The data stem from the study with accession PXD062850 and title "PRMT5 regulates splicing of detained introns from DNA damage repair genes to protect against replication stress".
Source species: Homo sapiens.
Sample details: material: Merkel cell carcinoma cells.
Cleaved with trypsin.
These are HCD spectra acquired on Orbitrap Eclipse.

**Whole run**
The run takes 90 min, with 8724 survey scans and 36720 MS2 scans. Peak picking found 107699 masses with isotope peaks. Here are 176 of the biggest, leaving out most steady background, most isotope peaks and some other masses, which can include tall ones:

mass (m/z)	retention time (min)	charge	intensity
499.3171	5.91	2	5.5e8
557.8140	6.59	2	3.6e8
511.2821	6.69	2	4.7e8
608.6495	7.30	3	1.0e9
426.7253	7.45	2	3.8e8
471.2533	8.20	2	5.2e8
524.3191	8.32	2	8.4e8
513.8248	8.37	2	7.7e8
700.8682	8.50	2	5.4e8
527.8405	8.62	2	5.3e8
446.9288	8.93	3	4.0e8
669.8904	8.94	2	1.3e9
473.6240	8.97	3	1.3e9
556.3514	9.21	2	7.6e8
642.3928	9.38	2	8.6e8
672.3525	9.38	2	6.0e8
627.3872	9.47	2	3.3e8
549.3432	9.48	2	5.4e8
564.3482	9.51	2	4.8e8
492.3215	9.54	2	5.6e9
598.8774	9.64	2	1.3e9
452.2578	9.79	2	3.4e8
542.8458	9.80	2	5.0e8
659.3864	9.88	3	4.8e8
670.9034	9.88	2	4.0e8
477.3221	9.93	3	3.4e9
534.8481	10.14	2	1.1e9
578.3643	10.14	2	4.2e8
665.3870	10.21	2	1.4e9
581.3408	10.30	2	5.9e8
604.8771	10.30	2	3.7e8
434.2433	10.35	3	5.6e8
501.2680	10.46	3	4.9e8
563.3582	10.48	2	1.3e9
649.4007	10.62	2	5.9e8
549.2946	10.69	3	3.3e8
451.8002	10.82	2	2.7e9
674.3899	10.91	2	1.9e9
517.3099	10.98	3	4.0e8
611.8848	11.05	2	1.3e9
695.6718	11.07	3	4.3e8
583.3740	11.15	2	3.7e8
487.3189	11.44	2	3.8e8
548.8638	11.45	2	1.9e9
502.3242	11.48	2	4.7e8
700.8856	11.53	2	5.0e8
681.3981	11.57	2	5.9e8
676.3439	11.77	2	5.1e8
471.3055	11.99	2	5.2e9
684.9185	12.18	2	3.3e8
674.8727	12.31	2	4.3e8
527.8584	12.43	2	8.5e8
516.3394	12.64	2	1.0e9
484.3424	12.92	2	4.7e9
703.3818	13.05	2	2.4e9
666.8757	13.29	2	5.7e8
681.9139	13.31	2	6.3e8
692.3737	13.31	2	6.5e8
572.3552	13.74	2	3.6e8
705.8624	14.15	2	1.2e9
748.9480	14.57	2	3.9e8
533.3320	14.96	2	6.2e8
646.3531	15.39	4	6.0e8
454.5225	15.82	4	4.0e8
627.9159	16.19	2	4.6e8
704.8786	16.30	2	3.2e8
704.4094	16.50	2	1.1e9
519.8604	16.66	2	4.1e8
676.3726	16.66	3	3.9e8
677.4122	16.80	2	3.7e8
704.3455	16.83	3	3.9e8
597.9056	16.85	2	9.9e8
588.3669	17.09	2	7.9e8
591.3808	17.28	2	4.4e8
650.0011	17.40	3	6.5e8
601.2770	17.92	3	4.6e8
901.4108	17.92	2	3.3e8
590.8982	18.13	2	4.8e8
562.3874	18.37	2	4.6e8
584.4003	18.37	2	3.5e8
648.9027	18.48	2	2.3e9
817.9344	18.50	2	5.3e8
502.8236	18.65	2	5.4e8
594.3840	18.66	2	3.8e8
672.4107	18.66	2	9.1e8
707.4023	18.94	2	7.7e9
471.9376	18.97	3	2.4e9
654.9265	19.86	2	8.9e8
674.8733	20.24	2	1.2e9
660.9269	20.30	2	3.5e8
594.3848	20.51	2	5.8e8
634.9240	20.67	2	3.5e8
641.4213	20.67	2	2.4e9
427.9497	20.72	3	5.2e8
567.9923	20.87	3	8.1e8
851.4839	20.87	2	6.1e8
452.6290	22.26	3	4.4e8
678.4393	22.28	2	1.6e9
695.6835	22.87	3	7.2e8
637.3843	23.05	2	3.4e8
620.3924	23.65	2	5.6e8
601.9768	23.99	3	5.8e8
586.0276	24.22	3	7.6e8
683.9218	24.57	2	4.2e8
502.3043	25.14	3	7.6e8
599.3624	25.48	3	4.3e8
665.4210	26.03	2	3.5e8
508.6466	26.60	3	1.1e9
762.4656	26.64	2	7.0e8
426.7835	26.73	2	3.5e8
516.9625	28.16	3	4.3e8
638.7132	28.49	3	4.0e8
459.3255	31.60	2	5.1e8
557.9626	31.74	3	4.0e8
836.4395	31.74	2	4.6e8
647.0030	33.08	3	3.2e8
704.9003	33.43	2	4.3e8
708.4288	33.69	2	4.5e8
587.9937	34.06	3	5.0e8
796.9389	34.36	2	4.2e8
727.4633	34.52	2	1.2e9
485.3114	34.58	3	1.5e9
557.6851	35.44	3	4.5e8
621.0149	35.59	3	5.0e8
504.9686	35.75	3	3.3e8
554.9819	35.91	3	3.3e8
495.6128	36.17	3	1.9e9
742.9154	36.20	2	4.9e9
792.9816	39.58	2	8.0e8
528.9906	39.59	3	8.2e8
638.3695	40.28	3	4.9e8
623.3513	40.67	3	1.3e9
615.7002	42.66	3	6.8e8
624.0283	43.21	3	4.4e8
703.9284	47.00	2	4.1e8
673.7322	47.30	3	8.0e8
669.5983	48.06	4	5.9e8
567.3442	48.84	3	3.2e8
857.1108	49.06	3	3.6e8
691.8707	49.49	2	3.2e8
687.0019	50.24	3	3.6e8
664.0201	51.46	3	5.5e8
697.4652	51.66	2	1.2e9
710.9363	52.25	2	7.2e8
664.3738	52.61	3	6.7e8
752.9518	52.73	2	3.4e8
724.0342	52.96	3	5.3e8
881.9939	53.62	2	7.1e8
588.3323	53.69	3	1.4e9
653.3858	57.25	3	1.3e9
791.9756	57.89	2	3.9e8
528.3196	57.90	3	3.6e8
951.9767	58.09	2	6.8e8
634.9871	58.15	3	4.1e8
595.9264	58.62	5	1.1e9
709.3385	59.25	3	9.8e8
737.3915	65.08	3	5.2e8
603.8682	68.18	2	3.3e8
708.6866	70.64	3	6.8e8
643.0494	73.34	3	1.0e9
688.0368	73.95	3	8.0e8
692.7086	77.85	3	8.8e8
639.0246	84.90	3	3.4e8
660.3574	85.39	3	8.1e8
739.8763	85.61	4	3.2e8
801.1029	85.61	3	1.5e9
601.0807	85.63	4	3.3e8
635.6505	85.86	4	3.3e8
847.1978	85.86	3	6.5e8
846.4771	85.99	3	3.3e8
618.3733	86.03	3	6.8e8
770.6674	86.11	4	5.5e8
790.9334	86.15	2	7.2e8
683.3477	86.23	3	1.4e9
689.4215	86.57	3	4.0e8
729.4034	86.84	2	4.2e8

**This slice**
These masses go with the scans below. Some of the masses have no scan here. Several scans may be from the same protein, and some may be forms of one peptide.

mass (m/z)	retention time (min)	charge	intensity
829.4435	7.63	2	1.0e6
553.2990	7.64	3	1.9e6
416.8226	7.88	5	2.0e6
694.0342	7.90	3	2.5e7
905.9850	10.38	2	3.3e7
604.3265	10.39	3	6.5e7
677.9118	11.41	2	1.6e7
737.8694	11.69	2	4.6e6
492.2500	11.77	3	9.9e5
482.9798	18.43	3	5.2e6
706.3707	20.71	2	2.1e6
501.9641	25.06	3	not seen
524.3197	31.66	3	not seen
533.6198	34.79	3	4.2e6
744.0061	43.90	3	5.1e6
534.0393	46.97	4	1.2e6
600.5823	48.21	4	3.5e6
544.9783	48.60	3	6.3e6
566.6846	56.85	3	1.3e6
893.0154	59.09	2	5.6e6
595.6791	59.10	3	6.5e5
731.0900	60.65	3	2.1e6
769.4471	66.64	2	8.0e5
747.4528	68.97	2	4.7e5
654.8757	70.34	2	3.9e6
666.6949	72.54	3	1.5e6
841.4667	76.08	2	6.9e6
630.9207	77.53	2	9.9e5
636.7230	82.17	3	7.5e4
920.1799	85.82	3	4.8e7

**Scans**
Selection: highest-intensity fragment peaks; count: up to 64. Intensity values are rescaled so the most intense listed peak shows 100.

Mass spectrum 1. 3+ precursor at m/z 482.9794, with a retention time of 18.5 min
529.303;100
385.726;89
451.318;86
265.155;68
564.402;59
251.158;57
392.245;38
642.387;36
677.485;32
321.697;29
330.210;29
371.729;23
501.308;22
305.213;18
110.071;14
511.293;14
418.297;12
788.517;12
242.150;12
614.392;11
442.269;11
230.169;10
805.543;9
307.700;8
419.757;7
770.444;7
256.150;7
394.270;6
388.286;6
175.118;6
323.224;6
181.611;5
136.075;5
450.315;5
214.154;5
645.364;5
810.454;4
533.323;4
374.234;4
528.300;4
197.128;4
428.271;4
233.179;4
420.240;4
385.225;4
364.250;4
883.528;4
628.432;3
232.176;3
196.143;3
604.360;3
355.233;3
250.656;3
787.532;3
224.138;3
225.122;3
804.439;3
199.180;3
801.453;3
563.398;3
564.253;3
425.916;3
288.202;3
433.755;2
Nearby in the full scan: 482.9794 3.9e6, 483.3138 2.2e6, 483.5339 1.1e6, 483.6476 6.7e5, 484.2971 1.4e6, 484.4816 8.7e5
Rank 1: (+304.21)-SHLQLIK(+304.21) (99%)
From: Dedicator of cytokinesis protein 10 (DOCK10, Q96BY6)
Explained peaks: 110.071 -> immonium H, 214.154 -> internal LQ-CO, 242.150 -> internal LQ, 256.150 -> b2-H2O^2, 265.155 -> b2^2, 305.213 -> cleaved tag, 321.697 -> b3^2, 355.233 -> internal LQL, 364.250 -> a1, 385.726 -> b4^2, 392.245 -> b1, 433.755 -> b5-NH3^2, 442.269 -> b5^2, 451.318 -> y1, 501.308 -> a2, 511.293 -> b2-H2O, 529.303 -> b2, 564.402 -> y2, 614.392 -> a3, 642.387 -> b3, 677.485 -> y3, 770.444 -> b4, 787.532 -> y4-H2O, 788.517 -> y4-NH3, 805.543 -> y4, 883.528 -> b5

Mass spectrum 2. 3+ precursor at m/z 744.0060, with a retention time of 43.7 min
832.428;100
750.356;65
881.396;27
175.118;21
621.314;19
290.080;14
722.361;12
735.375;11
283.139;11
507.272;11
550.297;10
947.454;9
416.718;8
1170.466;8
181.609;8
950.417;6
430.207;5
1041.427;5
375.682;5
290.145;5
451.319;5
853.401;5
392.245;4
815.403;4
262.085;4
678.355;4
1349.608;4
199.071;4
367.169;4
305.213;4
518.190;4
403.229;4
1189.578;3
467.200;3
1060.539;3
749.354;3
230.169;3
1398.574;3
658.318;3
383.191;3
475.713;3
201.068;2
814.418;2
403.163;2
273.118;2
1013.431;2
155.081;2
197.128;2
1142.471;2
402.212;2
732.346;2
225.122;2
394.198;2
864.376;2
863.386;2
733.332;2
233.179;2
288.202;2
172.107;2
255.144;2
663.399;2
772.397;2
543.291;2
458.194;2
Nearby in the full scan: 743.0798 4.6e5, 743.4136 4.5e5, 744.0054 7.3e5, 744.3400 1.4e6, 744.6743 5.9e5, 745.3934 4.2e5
Rank 1: (+304.21)-SDNEMC(+57.02)ELDPGQFIDR (99%)
From: Prospero homeobox protein 1 (PROX1, Q92786)
Explained peaks: 155.081 -> internal PG, 175.118 -> y1, 262.085 -> internal C(+57.02)E-CO, 273.118 -> y2-NH3, 283.139 -> internal PGQ, 290.080 -> internal C(+57.02)E, 290.145 -> y2, 305.213 -> cleaved tag, 383.191 -> internal LDPG, 392.245 -> b1, 403.163 -> internal C(+57.02)EL, 403.229 -> y3, 416.718 -> y7^2, 430.207 -> internal PGQF, 507.272 -> b2, 518.190 -> internal C(+57.02)ELD, 543.291 -> internal PGQFI, 550.297 -> y4, 621.314 -> b3, 658.318 -> internal PGQFID, 678.355 -> y5, 722.361 -> a4, 732.346 -> b4-H2O, 733.332 -> b4-NH3, 735.375 -> y6, 750.356 -> b4, 814.418 -> y7-H2O, 815.403 -> y7-NH3, 832.428 -> y7, 853.401 -> a5, 863.386 -> b5-H2O, 864.376 -> b5-NH3, 881.396 -> b5, 947.454 -> y8, 1013.431 -> a6, 1041.427 -> b6, 1060.539 -> y9, 1142.471 -> a7, 1170.466 -> b7, 1189.578 -> y10, 1349.608 -> y11, 1398.574 -> b9

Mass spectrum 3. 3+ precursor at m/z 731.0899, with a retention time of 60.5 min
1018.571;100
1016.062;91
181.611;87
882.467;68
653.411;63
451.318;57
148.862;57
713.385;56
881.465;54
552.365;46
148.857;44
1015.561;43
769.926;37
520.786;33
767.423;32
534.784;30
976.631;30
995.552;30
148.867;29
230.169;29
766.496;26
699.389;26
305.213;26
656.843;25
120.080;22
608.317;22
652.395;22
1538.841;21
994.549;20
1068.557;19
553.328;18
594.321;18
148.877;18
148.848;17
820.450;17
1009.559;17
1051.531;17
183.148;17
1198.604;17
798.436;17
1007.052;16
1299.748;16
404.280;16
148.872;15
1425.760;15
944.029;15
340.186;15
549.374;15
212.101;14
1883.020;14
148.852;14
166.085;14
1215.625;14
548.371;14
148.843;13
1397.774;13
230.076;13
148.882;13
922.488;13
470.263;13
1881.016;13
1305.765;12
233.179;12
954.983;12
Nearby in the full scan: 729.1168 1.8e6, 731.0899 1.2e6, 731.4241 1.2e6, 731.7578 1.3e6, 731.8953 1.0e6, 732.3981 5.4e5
Rank 1: (+304.21)-YSLRDEFPLLTTK(+304.21) (99%)
From: Thymidylate synthase (TYMS, P04818)
Explained peaks: 120.080 -> immonium F, 305.213 -> cleaved tag, 451.318 -> y1, 470.263 -> b5^2, 534.784 -> b6^2, 552.365 -> y2, 608.317 -> b7^2, 653.411 -> y3, 656.843 -> b8^2, 713.385 -> b9^2, 766.496 -> y4, 769.926 -> b10^2, 820.450 -> b11^2, 922.488 -> b5-NH3, 976.631 -> y6, 1051.531 -> b6-NH3, 1068.557 -> b6, 1198.604 -> b7-NH3, 1215.625 -> b7, 1397.774 -> a9, 1425.760 -> b9, 1538.841 -> b10

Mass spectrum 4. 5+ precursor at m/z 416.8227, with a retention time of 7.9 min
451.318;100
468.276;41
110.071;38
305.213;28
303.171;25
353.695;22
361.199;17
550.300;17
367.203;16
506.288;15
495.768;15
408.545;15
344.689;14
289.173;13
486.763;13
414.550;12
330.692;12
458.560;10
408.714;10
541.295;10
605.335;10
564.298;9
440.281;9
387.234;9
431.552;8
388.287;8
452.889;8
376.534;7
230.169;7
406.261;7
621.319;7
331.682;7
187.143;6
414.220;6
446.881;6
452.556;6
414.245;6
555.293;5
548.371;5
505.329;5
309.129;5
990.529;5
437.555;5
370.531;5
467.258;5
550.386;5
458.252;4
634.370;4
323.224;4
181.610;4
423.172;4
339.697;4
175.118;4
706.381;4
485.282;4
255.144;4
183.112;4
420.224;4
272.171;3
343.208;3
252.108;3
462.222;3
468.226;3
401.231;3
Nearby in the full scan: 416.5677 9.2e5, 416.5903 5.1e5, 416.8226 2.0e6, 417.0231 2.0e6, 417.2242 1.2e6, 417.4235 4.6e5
Rank 1: (+304.21)-YHTINGHNC(+57.02)EVK(+304.21) (99%)
From: Heterogeneous nuclear ribonucleoprotein A3 (HNRNPA3, P51991)
Explained peaks: 110.071 -> immonium H, 252.108 -> internal HN, 303.171 -> b2^2, 305.213 -> cleaved tag, 309.129 -> internal NGH, 344.689 -> b3-H2O^2, 353.695 -> b3^2, 376.534 -> b7^3, 401.231 -> b4-H2O^2, 414.550 -> b8^3, 423.172 -> internal NGHN, 440.281 -> a1, 451.318 -> y1, 458.252 -> b5-H2O^2, 467.258 -> b5^2, 468.276 -> b1, 486.763 -> b6-H2O^2, 495.768 -> b6^2, 550.386 -> y2, 555.293 -> b7-H2O^2, 564.298 -> b7^2, 605.335 -> b2, 621.319 -> b8^2, 706.381 -> b3, 990.529 -> b6

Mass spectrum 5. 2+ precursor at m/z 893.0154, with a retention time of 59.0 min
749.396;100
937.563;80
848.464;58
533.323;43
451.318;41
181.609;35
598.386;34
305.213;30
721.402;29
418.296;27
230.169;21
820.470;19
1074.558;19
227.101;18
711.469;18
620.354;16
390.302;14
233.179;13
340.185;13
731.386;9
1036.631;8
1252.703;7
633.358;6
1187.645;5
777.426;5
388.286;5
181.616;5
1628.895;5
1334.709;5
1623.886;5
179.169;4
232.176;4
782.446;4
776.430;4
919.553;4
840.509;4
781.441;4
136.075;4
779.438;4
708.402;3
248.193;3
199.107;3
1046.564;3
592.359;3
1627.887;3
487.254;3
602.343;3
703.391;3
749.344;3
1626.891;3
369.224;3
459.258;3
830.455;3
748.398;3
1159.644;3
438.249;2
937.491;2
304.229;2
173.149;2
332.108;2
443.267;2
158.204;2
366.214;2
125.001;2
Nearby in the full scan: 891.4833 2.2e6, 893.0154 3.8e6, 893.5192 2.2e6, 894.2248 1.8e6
Rank 1: (+304.21)-LDSEVPEIFK(+304.21) (99%)
From: Prospero homeobox protein 1 (PROX1, Q92786)
Explained peaks: 199.107 -> internal PE-CO, 227.101 -> internal PE, 305.213 -> cleaved tag, 332.108 -> internal DSE, 340.185 -> internal PEI, 390.302 -> a1, 418.296 -> b1, 451.318 -> y1, 487.254 -> internal PEIF, 533.323 -> b2, 592.359 -> a3, 598.386 -> y2, 602.343 -> b3-H2O, 620.354 -> b3, 711.469 -> y3, 721.402 -> a4, 731.386 -> b4-H2O, 749.396 -> b4, 820.470 -> a5, 830.455 -> b5-H2O, 840.509 -> y4, 848.464 -> b5, 919.553 -> y5-H2O, 937.563 -> y5, 1036.631 -> y6, 1046.564 -> a7, 1074.558 -> b7, 1159.644 -> a8, 1187.645 -> b8, 1252.703 -> y8, 1334.709 -> b9

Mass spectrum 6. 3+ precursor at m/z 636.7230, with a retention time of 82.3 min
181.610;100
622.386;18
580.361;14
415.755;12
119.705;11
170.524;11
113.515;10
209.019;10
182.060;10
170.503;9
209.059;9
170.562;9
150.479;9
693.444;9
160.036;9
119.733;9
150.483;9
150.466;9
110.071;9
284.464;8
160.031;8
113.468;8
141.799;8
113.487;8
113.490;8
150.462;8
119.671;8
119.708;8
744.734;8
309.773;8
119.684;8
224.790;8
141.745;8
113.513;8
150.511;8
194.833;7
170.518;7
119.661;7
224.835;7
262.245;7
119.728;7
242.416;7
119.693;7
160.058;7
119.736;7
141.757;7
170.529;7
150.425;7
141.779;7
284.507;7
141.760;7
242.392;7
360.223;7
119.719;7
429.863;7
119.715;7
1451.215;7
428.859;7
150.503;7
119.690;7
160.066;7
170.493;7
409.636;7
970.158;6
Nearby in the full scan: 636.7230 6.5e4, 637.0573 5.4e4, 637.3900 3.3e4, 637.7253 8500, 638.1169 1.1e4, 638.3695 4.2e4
Rank 1: (+304.21)-FGLPFVLHLEK(+304.21) (90%)
From: Ubiquitin carboxyl-terminal hydrolase 31 (USP31, Q70CQ4)
Explained peaks: 110.071 -> immonium H, 415.755 -> y4^2, 580.361 -> y2, 622.386 -> b3, 693.444 -> y3

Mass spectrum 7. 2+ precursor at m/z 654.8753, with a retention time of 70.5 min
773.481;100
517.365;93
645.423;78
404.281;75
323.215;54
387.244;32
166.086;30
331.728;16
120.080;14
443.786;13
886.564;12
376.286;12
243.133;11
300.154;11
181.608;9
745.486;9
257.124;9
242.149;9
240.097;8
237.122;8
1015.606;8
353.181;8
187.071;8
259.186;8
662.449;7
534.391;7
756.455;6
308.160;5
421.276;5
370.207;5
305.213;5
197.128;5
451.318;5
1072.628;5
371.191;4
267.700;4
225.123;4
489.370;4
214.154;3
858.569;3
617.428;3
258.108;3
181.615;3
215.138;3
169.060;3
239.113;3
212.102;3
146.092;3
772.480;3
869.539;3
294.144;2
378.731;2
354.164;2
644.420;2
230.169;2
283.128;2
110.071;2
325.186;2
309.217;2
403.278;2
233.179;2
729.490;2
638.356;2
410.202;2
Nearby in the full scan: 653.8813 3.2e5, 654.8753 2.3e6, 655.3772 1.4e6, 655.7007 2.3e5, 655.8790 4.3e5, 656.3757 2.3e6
Rank 1: (+304.21)-VIQQLEGAF (99%)
From: Glutamine--fructose-6-phosphate aminotransferase [isomerizing] 1 (GFPT1, Q06210) (or a close relative)
Explained peaks: 120.080 -> immonium F, 166.086 -> y1, 169.060 -> internal EG-H2O, 187.071 -> internal EG, 214.154 -> internal IQ-CO, 215.138 -> internal LE-CO, 225.123 -> internal LE-H2O, 237.122 -> y2, 240.097 -> internal EGA-H2O, 242.149 -> internal IQ, 243.133 -> internal LE, 257.124 -> internal QQ, 258.108 -> internal EGA, 294.144 -> y3, 300.154 -> internal LEG, 305.213 -> cleaved tag, 353.181 -> internal QLE-H2O, 370.207 -> internal IQQ, 371.191 -> internal QLE, 376.286 -> a1, 404.281 -> b1, 489.370 -> a2, 517.365 -> b2, 617.428 -> a3, 645.423 -> b3, 745.486 -> a4, 756.455 -> b4-NH3, 773.481 -> b4, 858.569 -> a5, 869.539 -> b5-NH3, 886.564 -> b5, 1015.606 -> b6, 1072.628 -> b7

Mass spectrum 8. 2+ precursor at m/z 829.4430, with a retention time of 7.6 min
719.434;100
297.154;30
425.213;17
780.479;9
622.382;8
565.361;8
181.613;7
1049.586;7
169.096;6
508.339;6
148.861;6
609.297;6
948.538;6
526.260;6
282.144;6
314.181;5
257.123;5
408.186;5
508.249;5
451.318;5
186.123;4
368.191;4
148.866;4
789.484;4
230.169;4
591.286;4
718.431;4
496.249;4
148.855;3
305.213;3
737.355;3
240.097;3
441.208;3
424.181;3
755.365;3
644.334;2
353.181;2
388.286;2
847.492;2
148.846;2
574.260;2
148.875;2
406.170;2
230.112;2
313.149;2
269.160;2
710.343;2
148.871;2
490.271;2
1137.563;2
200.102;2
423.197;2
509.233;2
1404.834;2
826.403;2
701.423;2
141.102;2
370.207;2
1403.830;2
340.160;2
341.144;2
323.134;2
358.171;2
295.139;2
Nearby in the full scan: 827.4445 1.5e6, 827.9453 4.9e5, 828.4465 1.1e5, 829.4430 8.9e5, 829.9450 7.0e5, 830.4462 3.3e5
Rank 1: (+42.01)-AAPAQQTTQPGGGK(+304.21) (99%)
From: THUMP domain-containing protein 1 (THUMPD1, Q9NXG2)
Explained peaks: 141.102 -> internal AP-CO, 169.096 -> internal AP, 200.102 -> internal AQ, 230.112 -> internal QT, 257.123 -> internal QQ, 282.144 -> b3, 297.154 -> internal PAQ, 305.213 -> cleaved tag, 340.160 -> internal QPGG, 353.181 -> b4, 358.171 -> internal QQT, 368.191 -> internal APAQ, 425.213 -> internal PAQQ, 451.318 -> y1, 508.339 -> y2, 526.260 -> internal PAQQT, 565.361 -> y3, 591.286 -> b6-H2O, 609.297 -> b6, 622.382 -> y4, 710.343 -> b7, 719.434 -> y5, 847.492 -> y6, 948.538 -> y7, 1049.586 -> y8

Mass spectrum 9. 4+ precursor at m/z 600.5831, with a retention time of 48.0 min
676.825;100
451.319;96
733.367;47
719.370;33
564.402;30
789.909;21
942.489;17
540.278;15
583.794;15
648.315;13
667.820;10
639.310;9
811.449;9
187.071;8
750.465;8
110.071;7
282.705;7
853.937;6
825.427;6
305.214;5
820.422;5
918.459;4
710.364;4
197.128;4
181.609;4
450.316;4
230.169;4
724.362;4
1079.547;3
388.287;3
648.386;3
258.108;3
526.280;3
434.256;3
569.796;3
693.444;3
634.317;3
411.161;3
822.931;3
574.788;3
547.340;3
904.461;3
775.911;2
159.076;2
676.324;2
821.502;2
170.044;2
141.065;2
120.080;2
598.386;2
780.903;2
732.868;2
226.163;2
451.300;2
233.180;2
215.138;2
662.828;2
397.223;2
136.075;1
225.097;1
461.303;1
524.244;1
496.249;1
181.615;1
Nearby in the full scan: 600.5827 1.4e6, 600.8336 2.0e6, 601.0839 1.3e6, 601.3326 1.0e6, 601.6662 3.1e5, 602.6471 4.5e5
Rank 1: (+304.21)-EITYMHSEGILAGELK(+304.21) (99%)
From: Glutamine--fructose-6-phosphate aminotransferase [isomerizing] 1 (GFPT1, Q06210) (or a close relative)
Explained peaks: 110.071 -> immonium H, 136.075 -> immonium Y, 159.076 -> internal EG-CO, 187.071 -> internal EG, 197.128 -> internal IT-H2O, 215.138 -> internal IT, 225.097 -> internal HS, 226.163 -> y1^2, 258.108 -> internal AGE, 282.705 -> y2^2, 305.214 -> cleaved tag, 411.161 -> internal HSEG, 434.256 -> b1, 451.319 -> y1, 540.278 -> b6^2, 547.340 -> b2, 564.402 -> y2, 574.788 -> b7-H2O^2, 583.794 -> b7^2, 639.310 -> b8-H2O^2, 648.315 -> b8^2, 648.386 -> b3, 667.820 -> b9-H2O^2, 676.825 -> b9^2, 693.444 -> y3, 724.362 -> b10-H2O^2, 733.367 -> b10^2, 750.465 -> y4, 780.903 -> b11-H2O^2, 789.909 -> b11^2, 811.449 -> b4, 821.502 -> y5, 825.427 -> b12^2, 853.937 -> b13^2, 918.459 -> b14^2, 942.489 -> b5, 1079.547 -> b6

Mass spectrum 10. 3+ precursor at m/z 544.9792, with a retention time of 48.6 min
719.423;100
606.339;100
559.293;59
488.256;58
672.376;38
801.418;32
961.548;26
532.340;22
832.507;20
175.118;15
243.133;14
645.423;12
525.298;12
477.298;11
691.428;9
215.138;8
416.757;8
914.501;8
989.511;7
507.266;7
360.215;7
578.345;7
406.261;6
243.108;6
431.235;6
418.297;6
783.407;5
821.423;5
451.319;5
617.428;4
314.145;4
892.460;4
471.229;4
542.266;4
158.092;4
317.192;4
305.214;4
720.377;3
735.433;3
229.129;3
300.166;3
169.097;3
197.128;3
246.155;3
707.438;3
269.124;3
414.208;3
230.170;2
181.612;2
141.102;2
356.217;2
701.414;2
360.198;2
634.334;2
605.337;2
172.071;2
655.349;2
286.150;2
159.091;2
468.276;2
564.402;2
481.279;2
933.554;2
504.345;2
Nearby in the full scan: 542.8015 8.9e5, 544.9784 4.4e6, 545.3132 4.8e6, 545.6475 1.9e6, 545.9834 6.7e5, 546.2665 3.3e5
Rank 1: none found

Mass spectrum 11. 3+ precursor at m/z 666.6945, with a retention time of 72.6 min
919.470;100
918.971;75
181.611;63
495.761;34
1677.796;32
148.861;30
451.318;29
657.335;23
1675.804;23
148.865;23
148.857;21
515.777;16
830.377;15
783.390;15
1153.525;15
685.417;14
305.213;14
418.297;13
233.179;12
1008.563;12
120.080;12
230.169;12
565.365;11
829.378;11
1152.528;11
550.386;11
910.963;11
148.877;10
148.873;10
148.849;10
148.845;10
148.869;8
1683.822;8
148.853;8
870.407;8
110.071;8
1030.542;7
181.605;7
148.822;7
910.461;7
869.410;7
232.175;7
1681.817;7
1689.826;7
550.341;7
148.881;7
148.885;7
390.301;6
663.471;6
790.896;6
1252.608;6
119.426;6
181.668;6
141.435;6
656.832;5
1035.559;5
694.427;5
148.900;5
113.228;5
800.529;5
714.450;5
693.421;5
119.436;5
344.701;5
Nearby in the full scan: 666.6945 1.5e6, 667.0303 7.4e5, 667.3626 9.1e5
Rank 1: (+304.21)-LQSLFDAPDFSK(+304.21) and a sodium ion in place of a proton (+21.982 Da), position not fixed by the fragments (90%)
From: Pigment epithelium-derived factor (SERPINF1, Q95121, Bos taurus), a common contaminant
Explained peaks: 120.080 -> immonium F, 305.213 -> cleaved tag, 390.301 -> a1, 418.297 -> b1, 451.318 -> y1, 495.761 -> y6^2, 685.417 -> y3, 790.896 -> y11^2, 919.470 -> y5, 1008.563 -> b6, 1252.608 -> y8

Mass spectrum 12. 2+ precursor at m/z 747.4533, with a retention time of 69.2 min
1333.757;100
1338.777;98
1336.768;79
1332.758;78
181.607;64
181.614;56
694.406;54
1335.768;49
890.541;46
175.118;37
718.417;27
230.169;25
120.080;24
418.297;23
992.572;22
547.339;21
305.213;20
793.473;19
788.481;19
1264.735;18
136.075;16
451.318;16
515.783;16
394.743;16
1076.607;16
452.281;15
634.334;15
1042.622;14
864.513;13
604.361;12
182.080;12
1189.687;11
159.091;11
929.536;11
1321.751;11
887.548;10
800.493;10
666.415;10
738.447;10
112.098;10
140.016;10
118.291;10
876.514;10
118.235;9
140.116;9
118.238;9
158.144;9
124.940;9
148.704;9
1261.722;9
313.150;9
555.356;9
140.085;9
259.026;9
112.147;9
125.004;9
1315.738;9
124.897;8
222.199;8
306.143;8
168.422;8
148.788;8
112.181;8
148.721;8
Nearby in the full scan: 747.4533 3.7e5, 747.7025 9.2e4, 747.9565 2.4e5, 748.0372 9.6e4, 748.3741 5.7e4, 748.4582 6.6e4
Rank 1: (+304.21)-FLEVAQITLR (99%)
From: Prospero homeobox protein 1 (PROX1, Q92786)
Explained peaks: 120.080 -> immonium F, 175.118 -> y1, 305.213 -> cleaved tag, 452.281 -> b1, 666.415 -> a3, 694.406 -> b3, 738.447 -> precursor-H2O^2, 793.473 -> b4, 800.493 -> y7, 864.513 -> b5, 929.536 -> y8, 992.572 -> b6, 1042.622 -> y9

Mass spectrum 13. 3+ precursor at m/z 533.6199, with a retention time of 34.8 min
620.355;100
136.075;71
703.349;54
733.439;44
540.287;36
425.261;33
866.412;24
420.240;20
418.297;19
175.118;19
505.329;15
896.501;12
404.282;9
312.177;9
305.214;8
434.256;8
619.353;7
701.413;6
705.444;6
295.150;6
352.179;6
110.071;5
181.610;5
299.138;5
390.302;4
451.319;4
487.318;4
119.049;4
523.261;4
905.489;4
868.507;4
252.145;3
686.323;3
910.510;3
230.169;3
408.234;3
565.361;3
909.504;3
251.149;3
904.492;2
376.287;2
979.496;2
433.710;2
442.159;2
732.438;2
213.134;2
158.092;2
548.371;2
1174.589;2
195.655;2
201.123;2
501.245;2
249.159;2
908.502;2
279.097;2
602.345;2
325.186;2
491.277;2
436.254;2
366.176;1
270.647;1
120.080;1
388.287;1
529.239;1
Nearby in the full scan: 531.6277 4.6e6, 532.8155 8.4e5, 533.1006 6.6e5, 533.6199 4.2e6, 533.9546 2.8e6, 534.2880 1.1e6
Rank 1: (+304.21)-LSDLYYDIHR (99%)
From: Dedicator of cytokinesis protein 10 (DOCK10, Q96BY6)
Explained peaks: 110.071 -> immonium H, 136.075 -> immonium Y, 158.092 -> y1-NH3, 175.118 -> y1, 213.134 -> y3^2, 251.149 -> internal IH, 270.647 -> y4^2, 279.097 -> internal YD, 295.150 -> y2-NH3, 305.214 -> cleaved tag, 312.177 -> y2, 352.179 -> y5^2, 366.176 -> internal DIH, 390.302 -> a1, 408.234 -> y3-NH3, 418.297 -> b1, 425.261 -> y3, 433.710 -> y6^2, 442.159 -> internal YYD, 487.318 -> b2-H2O, 505.329 -> b2, 523.261 -> y4-NH3, 529.239 -> internal YDIH, 540.287 -> y4, 602.345 -> b3-H2O, 620.355 -> b3, 686.323 -> y5-NH3, 703.349 -> y5, 705.444 -> a4, 733.439 -> b4, 866.412 -> y6, 868.507 -> a5, 896.501 -> b5, 979.496 -> y7, 1174.589 -> b7

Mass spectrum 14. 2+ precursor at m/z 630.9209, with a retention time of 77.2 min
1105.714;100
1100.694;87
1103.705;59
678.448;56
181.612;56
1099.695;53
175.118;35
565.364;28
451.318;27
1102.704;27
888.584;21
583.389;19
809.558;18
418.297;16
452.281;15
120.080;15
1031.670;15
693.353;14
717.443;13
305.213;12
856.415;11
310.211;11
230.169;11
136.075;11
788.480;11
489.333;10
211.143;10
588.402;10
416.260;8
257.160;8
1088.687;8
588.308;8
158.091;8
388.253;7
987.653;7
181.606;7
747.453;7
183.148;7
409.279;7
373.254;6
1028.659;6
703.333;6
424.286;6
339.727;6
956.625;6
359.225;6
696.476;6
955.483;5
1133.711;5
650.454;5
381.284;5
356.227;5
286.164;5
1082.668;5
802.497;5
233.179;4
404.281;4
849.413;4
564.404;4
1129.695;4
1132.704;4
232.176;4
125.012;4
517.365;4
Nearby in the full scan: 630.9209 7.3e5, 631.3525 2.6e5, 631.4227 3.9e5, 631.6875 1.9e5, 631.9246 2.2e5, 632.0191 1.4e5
Rank 1: (+304.21)-FLLPIVVR (99%)
From: Serine/threonine-protein phosphatase 4 regulatory subunit 1 (PPP4R1, Q8TF05)
Explained peaks: 120.080 -> immonium F, 158.091 -> y1-NH3, 175.118 -> y1, 257.160 -> y2-NH3, 305.213 -> cleaved tag, 310.211 -> internal PIV, 356.227 -> y3-NH3, 373.254 -> y3, 409.279 -> internal PIVV, 424.286 -> a1, 452.281 -> b1, 565.364 -> b2, 583.389 -> y5, 650.454 -> a3, 678.448 -> b3, 696.476 -> y6, 809.558 -> y7, 888.584 -> b5, 987.653 -> b6

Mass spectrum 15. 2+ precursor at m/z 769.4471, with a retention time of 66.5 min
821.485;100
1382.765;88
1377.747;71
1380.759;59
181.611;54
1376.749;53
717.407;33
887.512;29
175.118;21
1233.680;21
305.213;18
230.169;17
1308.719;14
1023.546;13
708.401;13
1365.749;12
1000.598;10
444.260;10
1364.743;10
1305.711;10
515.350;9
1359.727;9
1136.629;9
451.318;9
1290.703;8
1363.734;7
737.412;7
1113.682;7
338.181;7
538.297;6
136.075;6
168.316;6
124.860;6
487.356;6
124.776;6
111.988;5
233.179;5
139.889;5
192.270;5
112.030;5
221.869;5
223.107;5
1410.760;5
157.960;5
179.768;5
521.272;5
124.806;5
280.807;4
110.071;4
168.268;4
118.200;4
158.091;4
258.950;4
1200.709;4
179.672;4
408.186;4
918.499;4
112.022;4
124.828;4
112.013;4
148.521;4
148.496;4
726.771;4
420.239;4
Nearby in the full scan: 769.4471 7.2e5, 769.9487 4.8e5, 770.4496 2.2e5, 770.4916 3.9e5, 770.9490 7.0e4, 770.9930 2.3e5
Rank 1: (+304.21)-PLSDLGLLSYR (50%); or (+304.21)-PLSDLGLISYR (50%)
From: Histone acetyltransferase KAT5 (KAT5, Q92993) (or a close relative)
Explained peaks under the best match: 136.075 -> immonium Y, 158.091 -> y1-NH3, 175.118 -> y1, 305.213 -> cleaved tag, 338.181 -> y2, 408.186 -> y3-NH3, 487.356 -> a2, 515.350 -> b2, 521.272 -> y4-NH3, 538.297 -> y4, 708.401 -> y6, 717.407 -> b4, 821.485 -> y7, 887.512 -> b6, 918.499 -> y8-H2O, 1000.598 -> b7, 1023.546 -> y9, 1113.682 -> b8, 1136.629 -> y10, 1200.709 -> b9

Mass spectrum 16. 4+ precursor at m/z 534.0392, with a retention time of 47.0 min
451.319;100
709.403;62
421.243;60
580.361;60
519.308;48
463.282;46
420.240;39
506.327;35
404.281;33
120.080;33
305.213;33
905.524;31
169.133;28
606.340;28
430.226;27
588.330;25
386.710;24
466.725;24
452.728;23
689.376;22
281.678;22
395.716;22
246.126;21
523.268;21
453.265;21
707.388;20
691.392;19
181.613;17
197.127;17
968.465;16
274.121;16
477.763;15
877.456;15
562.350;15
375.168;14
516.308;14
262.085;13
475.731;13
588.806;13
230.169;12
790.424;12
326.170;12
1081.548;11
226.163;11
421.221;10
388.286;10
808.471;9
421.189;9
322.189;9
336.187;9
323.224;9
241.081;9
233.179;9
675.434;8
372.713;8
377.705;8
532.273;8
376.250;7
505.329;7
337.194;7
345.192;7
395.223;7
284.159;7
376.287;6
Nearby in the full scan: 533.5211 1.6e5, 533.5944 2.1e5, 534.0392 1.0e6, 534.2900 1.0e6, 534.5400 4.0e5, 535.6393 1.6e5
Rank 1: (+304.21)-VDSTTC(+57.02)LFPVEEK(+304.21) (99%)
From: Glutamine--fructose-6-phosphate aminotransferase [isomerizing] 1 (GFPT1, Q06210)
Explained peaks: 120.080 -> immonium F, 169.133 -> internal PV-CO, 197.127 -> internal PV, 226.163 -> y1^2, 246.126 -> internal C(+57.02)L-CO, 262.085 -> internal TC(+57.02), 274.121 -> internal C(+57.02)L, 281.678 -> y2-H2O^2, 305.213 -> cleaved tag, 326.170 -> internal PVE, 375.168 -> internal TC(+57.02)L, 376.287 -> a1, 404.281 -> b1, 421.189 -> internal C(+57.02)LF, 451.319 -> y1, 453.265 -> y5^2, 519.308 -> b2, 562.350 -> y2-H2O, 580.361 -> y2, 588.330 -> b3-H2O, 606.340 -> b3, 689.376 -> b4-H2O, 691.392 -> y3-H2O, 707.388 -> b4, 709.403 -> y3, 790.424 -> b5-H2O, 808.471 -> y4, 905.524 -> y5, 968.465 -> b6, 1081.548 -> b7

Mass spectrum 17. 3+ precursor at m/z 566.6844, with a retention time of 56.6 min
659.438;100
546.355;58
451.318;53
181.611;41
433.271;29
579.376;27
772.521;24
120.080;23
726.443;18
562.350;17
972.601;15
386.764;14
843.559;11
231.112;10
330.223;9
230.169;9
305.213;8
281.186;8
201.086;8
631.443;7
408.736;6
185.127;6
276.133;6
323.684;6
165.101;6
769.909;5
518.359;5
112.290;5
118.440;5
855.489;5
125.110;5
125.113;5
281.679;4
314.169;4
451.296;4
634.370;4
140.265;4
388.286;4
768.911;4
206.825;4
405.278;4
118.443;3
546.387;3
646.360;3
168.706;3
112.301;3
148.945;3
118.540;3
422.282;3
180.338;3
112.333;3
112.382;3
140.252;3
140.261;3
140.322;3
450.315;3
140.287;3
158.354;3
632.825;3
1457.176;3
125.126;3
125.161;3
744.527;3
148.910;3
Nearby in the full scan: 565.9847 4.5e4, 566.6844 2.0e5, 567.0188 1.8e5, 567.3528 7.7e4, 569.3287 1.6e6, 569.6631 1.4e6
Rank 1: (+304.21)-QLLIAEFQK(+304.21) (99%)
From: Histone deacetylase 9 (HDAC9, Q9UKV0)
Explained peaks: 120.080 -> immonium F, 185.127 -> internal IA, 201.086 -> internal AE, 276.133 -> internal FQ, 281.679 -> y2-NH3^2, 305.213 -> cleaved tag, 314.169 -> internal IAE, 405.278 -> a1, 433.271 -> b1, 451.318 -> y1, 518.359 -> a2, 546.355 -> b2, 562.350 -> y2-NH3, 579.376 -> y2, 631.443 -> a3, 659.438 -> b3, 726.443 -> y3, 744.527 -> a4, 772.521 -> b4, 843.559 -> b5, 855.489 -> y4, 972.601 -> b6

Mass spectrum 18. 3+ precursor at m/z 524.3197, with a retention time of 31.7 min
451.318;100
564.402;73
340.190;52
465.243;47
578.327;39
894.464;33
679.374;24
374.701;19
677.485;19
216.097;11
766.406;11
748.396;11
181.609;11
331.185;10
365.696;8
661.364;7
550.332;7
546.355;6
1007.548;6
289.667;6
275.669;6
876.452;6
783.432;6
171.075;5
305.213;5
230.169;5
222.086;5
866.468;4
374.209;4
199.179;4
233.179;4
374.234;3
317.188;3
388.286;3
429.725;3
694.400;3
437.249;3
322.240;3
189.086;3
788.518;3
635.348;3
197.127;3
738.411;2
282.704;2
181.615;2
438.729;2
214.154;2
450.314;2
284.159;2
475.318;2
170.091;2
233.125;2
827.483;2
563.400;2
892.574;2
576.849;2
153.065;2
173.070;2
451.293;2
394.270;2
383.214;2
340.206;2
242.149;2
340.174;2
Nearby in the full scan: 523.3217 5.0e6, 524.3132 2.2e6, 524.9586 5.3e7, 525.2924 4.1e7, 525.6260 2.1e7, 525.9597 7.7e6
Rank 1: (+304.21)-C(+57.02)ITSQLIK(+304.21) (99%)
From: Prospero homeobox protein 1 (PROX1, Q92786)
Explained peaks: 171.075 -> internal TS-H2O, 189.086 -> internal TS, 214.154 -> internal QL-CO, 216.097 -> internal SQ, 242.149 -> internal QL, 282.704 -> y2^2, 305.213 -> cleaved tag, 437.249 -> a1, 451.318 -> y1, 465.243 -> b1, 550.332 -> a2, 564.402 -> y2, 578.327 -> b2, 661.364 -> b3-H2O, 677.485 -> y3, 679.374 -> b3, 738.411 -> a4, 748.396 -> b4-H2O, 766.406 -> b4, 788.518 -> y4-NH3, 866.468 -> a5, 876.452 -> b5-H2O, 892.574 -> y5, 894.464 -> b5, 1007.548 -> b6

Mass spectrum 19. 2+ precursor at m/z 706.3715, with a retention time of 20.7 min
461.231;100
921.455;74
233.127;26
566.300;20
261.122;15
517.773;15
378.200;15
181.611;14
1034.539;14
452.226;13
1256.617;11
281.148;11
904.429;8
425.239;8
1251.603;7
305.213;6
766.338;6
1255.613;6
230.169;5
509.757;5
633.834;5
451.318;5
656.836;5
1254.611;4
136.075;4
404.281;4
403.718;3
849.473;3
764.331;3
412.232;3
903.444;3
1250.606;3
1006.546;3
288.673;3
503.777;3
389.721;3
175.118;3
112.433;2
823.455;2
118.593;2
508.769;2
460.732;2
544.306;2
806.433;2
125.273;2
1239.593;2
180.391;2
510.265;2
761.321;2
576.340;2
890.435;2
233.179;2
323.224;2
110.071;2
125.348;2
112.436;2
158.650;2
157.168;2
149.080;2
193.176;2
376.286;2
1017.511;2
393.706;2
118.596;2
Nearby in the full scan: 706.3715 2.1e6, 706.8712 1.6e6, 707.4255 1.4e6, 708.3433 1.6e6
Rank 1: (+304.21)-RDTEDIPYV (75%)
From: Transcription elongation factor A protein-like 2 (TCEAL2, Q9H3H9), if the peptide is right
Explained peaks: 136.075 -> immonium Y, 233.127 -> internal PY-CO, 261.122 -> internal PY, 281.148 -> y2, 305.213 -> cleaved tag, 378.200 -> y3, 403.718 -> b4^2, 452.226 -> b5-H2O^2, 461.231 -> b5^2, 508.769 -> b6-H2O^2, 517.773 -> b6^2, 566.300 -> b7^2, 576.340 -> b2, 806.433 -> b4, 903.444 -> b5-H2O, 904.429 -> b5-NH3, 921.455 -> b5, 1006.546 -> a6, 1017.511 -> b6-NH3, 1034.539 -> b6

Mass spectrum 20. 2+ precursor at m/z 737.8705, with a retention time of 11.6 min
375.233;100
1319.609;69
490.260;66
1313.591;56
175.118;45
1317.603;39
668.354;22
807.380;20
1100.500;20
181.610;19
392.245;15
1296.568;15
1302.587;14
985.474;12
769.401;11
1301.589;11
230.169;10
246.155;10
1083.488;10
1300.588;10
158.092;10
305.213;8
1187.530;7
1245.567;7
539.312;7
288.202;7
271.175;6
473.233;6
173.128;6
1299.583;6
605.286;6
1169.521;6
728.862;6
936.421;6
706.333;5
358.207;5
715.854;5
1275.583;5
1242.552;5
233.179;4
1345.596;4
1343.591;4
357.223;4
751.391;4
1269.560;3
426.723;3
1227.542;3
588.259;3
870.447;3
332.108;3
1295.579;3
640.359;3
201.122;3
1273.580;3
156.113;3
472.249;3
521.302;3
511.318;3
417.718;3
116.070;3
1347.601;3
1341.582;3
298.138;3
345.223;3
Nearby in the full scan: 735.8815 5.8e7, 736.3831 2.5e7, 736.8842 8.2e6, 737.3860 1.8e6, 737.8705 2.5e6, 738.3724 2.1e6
Rank 1: (+304.21)-SFETTDDSLR (99%)
From: Heterogeneous nuclear ribonucleoprotein A3 (HNRNPA3, P51991)
Explained peaks: 158.092 -> y1-NH3, 173.128 -> internal SL-CO, 175.118 -> y1, 201.122 -> internal SL, 271.175 -> y2-NH3, 288.202 -> y2, 305.213 -> cleaved tag, 332.108 -> internal TDD, 357.223 -> y3-H2O, 358.207 -> y3-NH3, 375.233 -> y3, 392.245 -> b1, 472.249 -> y4-H2O, 473.233 -> y4-NH3, 490.260 -> y4, 511.318 -> a2, 521.302 -> b2-H2O, 539.312 -> b2, 588.259 -> y5-NH3, 605.286 -> y5, 640.359 -> a3, 668.354 -> b3, 706.333 -> y6, 728.862 -> precursor-H2O^2, 751.391 -> b4-H2O, 769.401 -> b4, 807.380 -> y7, 870.447 -> b5, 936.421 -> y8, 985.474 -> b6, 1083.488 -> y9, 1100.500 -> b7, 1169.521 -> b8-H2O, 1187.530 -> b8

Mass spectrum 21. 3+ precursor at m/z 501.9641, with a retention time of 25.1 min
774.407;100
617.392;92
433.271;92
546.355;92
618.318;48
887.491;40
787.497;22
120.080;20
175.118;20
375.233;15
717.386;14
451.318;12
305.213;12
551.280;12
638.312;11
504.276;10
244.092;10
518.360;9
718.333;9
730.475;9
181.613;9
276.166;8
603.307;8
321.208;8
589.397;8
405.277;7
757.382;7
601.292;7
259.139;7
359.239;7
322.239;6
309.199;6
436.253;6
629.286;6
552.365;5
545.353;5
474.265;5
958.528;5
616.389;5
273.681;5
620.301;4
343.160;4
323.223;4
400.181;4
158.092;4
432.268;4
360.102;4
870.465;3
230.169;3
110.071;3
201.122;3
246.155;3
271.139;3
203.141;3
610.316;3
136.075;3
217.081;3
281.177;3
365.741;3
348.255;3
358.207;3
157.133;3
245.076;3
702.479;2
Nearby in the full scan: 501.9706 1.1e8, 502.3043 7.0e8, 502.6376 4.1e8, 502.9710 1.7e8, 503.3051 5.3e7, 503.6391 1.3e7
Rank 1: (+304.21)-QLAIGVNEVTR (99%)
From: Ribonuclease P protein subunit p38 (RPP38, P78345)
Explained peaks: 158.092 -> y1-NH3, 175.118 -> y1, 201.122 -> internal VT, 244.092 -> internal NE, 259.139 -> y2-NH3, 271.139 -> internal GVN, 276.166 -> y2, 305.213 -> cleaved tag, 343.160 -> internal VNE, 358.207 -> y3-NH3, 375.233 -> y3, 400.181 -> internal GVNE, 405.277 -> a1, 433.271 -> b1, 504.276 -> y4, 518.360 -> a2, 546.355 -> b2, 589.397 -> a3, 601.292 -> y5-NH3, 617.392 -> b3, 618.318 -> y5, 702.479 -> a4, 717.386 -> y6, 730.475 -> b4, 757.382 -> y7-NH3, 774.407 -> y7, 787.497 -> b5, 870.465 -> y8-NH3, 887.491 -> y8, 958.528 -> y9

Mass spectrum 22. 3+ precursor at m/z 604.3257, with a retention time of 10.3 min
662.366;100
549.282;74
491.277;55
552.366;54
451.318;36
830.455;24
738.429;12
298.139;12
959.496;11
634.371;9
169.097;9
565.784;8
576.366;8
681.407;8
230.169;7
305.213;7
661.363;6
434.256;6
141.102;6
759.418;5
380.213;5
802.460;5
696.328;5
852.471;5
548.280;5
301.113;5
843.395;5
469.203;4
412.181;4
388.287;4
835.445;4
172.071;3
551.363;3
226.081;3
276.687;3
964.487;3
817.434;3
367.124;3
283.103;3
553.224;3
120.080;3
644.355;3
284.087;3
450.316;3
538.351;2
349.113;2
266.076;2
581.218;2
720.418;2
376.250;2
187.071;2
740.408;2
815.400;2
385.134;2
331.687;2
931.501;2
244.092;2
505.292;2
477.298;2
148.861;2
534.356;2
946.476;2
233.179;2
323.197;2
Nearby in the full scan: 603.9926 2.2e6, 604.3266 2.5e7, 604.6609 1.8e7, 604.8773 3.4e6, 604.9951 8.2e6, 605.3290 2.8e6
Rank 1: (+304.21)-EDLPAENGETK(+304.21) (99%)
From: Non-histone chromosomal protein HMG-14 (HMGN1, P05114)
Explained peaks: 141.102 -> internal PA-CO, 169.097 -> internal PA, 172.071 -> internal NG, 187.071 -> internal GE, 226.081 -> internal EN-H2O, 244.092 -> internal EN, 276.687 -> y2^2, 283.103 -> internal ENG-H2O, 298.139 -> internal PAE, 301.113 -> internal ENG, 305.213 -> cleaved tag, 412.181 -> internal PAEN, 434.256 -> b1, 451.318 -> y1, 469.203 -> internal PAENG, 534.356 -> y2-H2O, 549.282 -> b2, 552.366 -> y2, 634.371 -> a3, 644.355 -> b3-H2O, 662.366 -> b3, 681.407 -> y3, 720.418 -> y4-H2O, 738.429 -> y4, 759.418 -> b4, 802.460 -> a5, 830.455 -> b5, 835.445 -> y5-NH3, 852.471 -> y5, 931.501 -> a6, 959.496 -> b6, 964.487 -> y6-NH3

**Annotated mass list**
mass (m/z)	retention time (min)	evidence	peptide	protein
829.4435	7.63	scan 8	(+42.01)-AAPAQQTTQPGGGK(+304.21)	THUMPD1
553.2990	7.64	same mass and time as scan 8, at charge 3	(+42.01)-AAPAQQTTQPGGGK(+304.21)	THUMPD1
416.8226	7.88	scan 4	(+304.21)-YHTINGHNC(+57.02)EVK(+304.21)	HNRNPA3
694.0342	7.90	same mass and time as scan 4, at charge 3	(+304.21)-YHTINGHNC(+57.02)EVK(+304.21)	HNRNPA3
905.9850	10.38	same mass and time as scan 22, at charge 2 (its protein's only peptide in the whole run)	(+304.21)-EDLPAENGETK(+304.21)	HMGN1 (rests on one peptide)
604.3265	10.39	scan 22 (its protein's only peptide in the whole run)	(+304.21)-EDLPAENGETK(+304.21)	HMGN1 (rests on one peptide)
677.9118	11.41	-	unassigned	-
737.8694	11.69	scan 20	(+304.21)-SFETTDDSLR	HNRNPA3
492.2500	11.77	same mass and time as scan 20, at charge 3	(+304.21)-SFETTDDSLR	HNRNPA3
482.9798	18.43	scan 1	(+304.21)-SHLQLIK(+304.21)	DOCK10
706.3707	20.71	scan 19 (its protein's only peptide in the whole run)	(+304.21)-RDTEDIPYV (uncertain)	TCEAL2, if the peptide is right (rests on one peptide)
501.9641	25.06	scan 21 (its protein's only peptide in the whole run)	(+304.21)-QLAIGVNEVTR	RPP38 (rests on one peptide)
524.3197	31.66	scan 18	(+304.21)-C(+57.02)ITSQLIK(+304.21)	PROX1
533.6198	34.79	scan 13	(+304.21)-LSDLYYDIHR	DOCK10
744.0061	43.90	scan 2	(+304.21)-SDNEMC(+57.02)ELDPGQFIDR	PROX1
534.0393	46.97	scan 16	(+304.21)-VDSTTC(+57.02)LFPVEEK(+304.21)	GFPT1
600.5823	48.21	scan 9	(+304.21)-EITYMHSEGILAGELK(+304.21)	GFPT1 (or a close relative)
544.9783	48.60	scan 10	unassigned	-
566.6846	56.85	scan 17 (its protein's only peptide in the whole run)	(+304.21)-QLLIAEFQK(+304.21)	HDAC9 (rests on one peptide)
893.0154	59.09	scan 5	(+304.21)-LDSEVPEIFK(+304.21)	PROX1
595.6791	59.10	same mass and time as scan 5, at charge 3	(+304.21)-LDSEVPEIFK(+304.21)	PROX1
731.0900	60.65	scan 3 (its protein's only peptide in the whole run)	(+304.21)-YSLRDEFPLLTTK(+304.21)	TYMS (rests on one peptide)
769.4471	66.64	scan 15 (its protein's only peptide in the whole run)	(+304.21)-PLSDLGLLSYR (I or L uncertain)	KAT5 (or a close relative) (rests on one peptide)
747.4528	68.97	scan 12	(+304.21)-FLEVAQITLR	PROX1
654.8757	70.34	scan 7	(+304.21)-VIQQLEGAF	GFPT1 (or a close relative)
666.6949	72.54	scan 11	(+304.21)-LQSLFDAPDFSK(+304.21) and a sodium ion in place of a proton (+21.982 Da), position not fixed by the fragments	SERPINF1 of Bos taurus, a contaminant
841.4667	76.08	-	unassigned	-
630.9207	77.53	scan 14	(+304.21)-FLLPIVVR	PPP4R1
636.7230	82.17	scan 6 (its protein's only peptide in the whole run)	(+304.21)-FGLPFVLHLEK(+304.21)	USP31 (rests on one peptide)
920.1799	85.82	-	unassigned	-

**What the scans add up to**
- Scans 1 and 13: 2 peptides of Dedicator of cytokinesis protein 10 (DOCK10, Q96BY6). These scans cover residues 1606-1612 and 1849-1858 of its 2186 residues.
- Scans 2, 5, 12 and 18: 4 peptides of Prospero homeobox protein 1 (PROX1, Q92786). These scans cover residues 295-310, 615-622, 681-690 and 717-726 of its 737 residues.
- Scans 4 and 20: 2 peptides of Heterogeneous nuclear ribonucleoprotein A3 (HNRNPA3, P51991). These scans cover residues 43-52 and 188-199 of its 378 residues.
- Scans 7, 9 and 16: 3 peptides of Glutamine--fructose-6-phosphate aminotransferase [isomerizing] 1 (GFPT1, Q06210). These scans cover residues 177-185, 259-271 and 579-594 of its 699 residues. 2 of the peptides could also come from a close relative.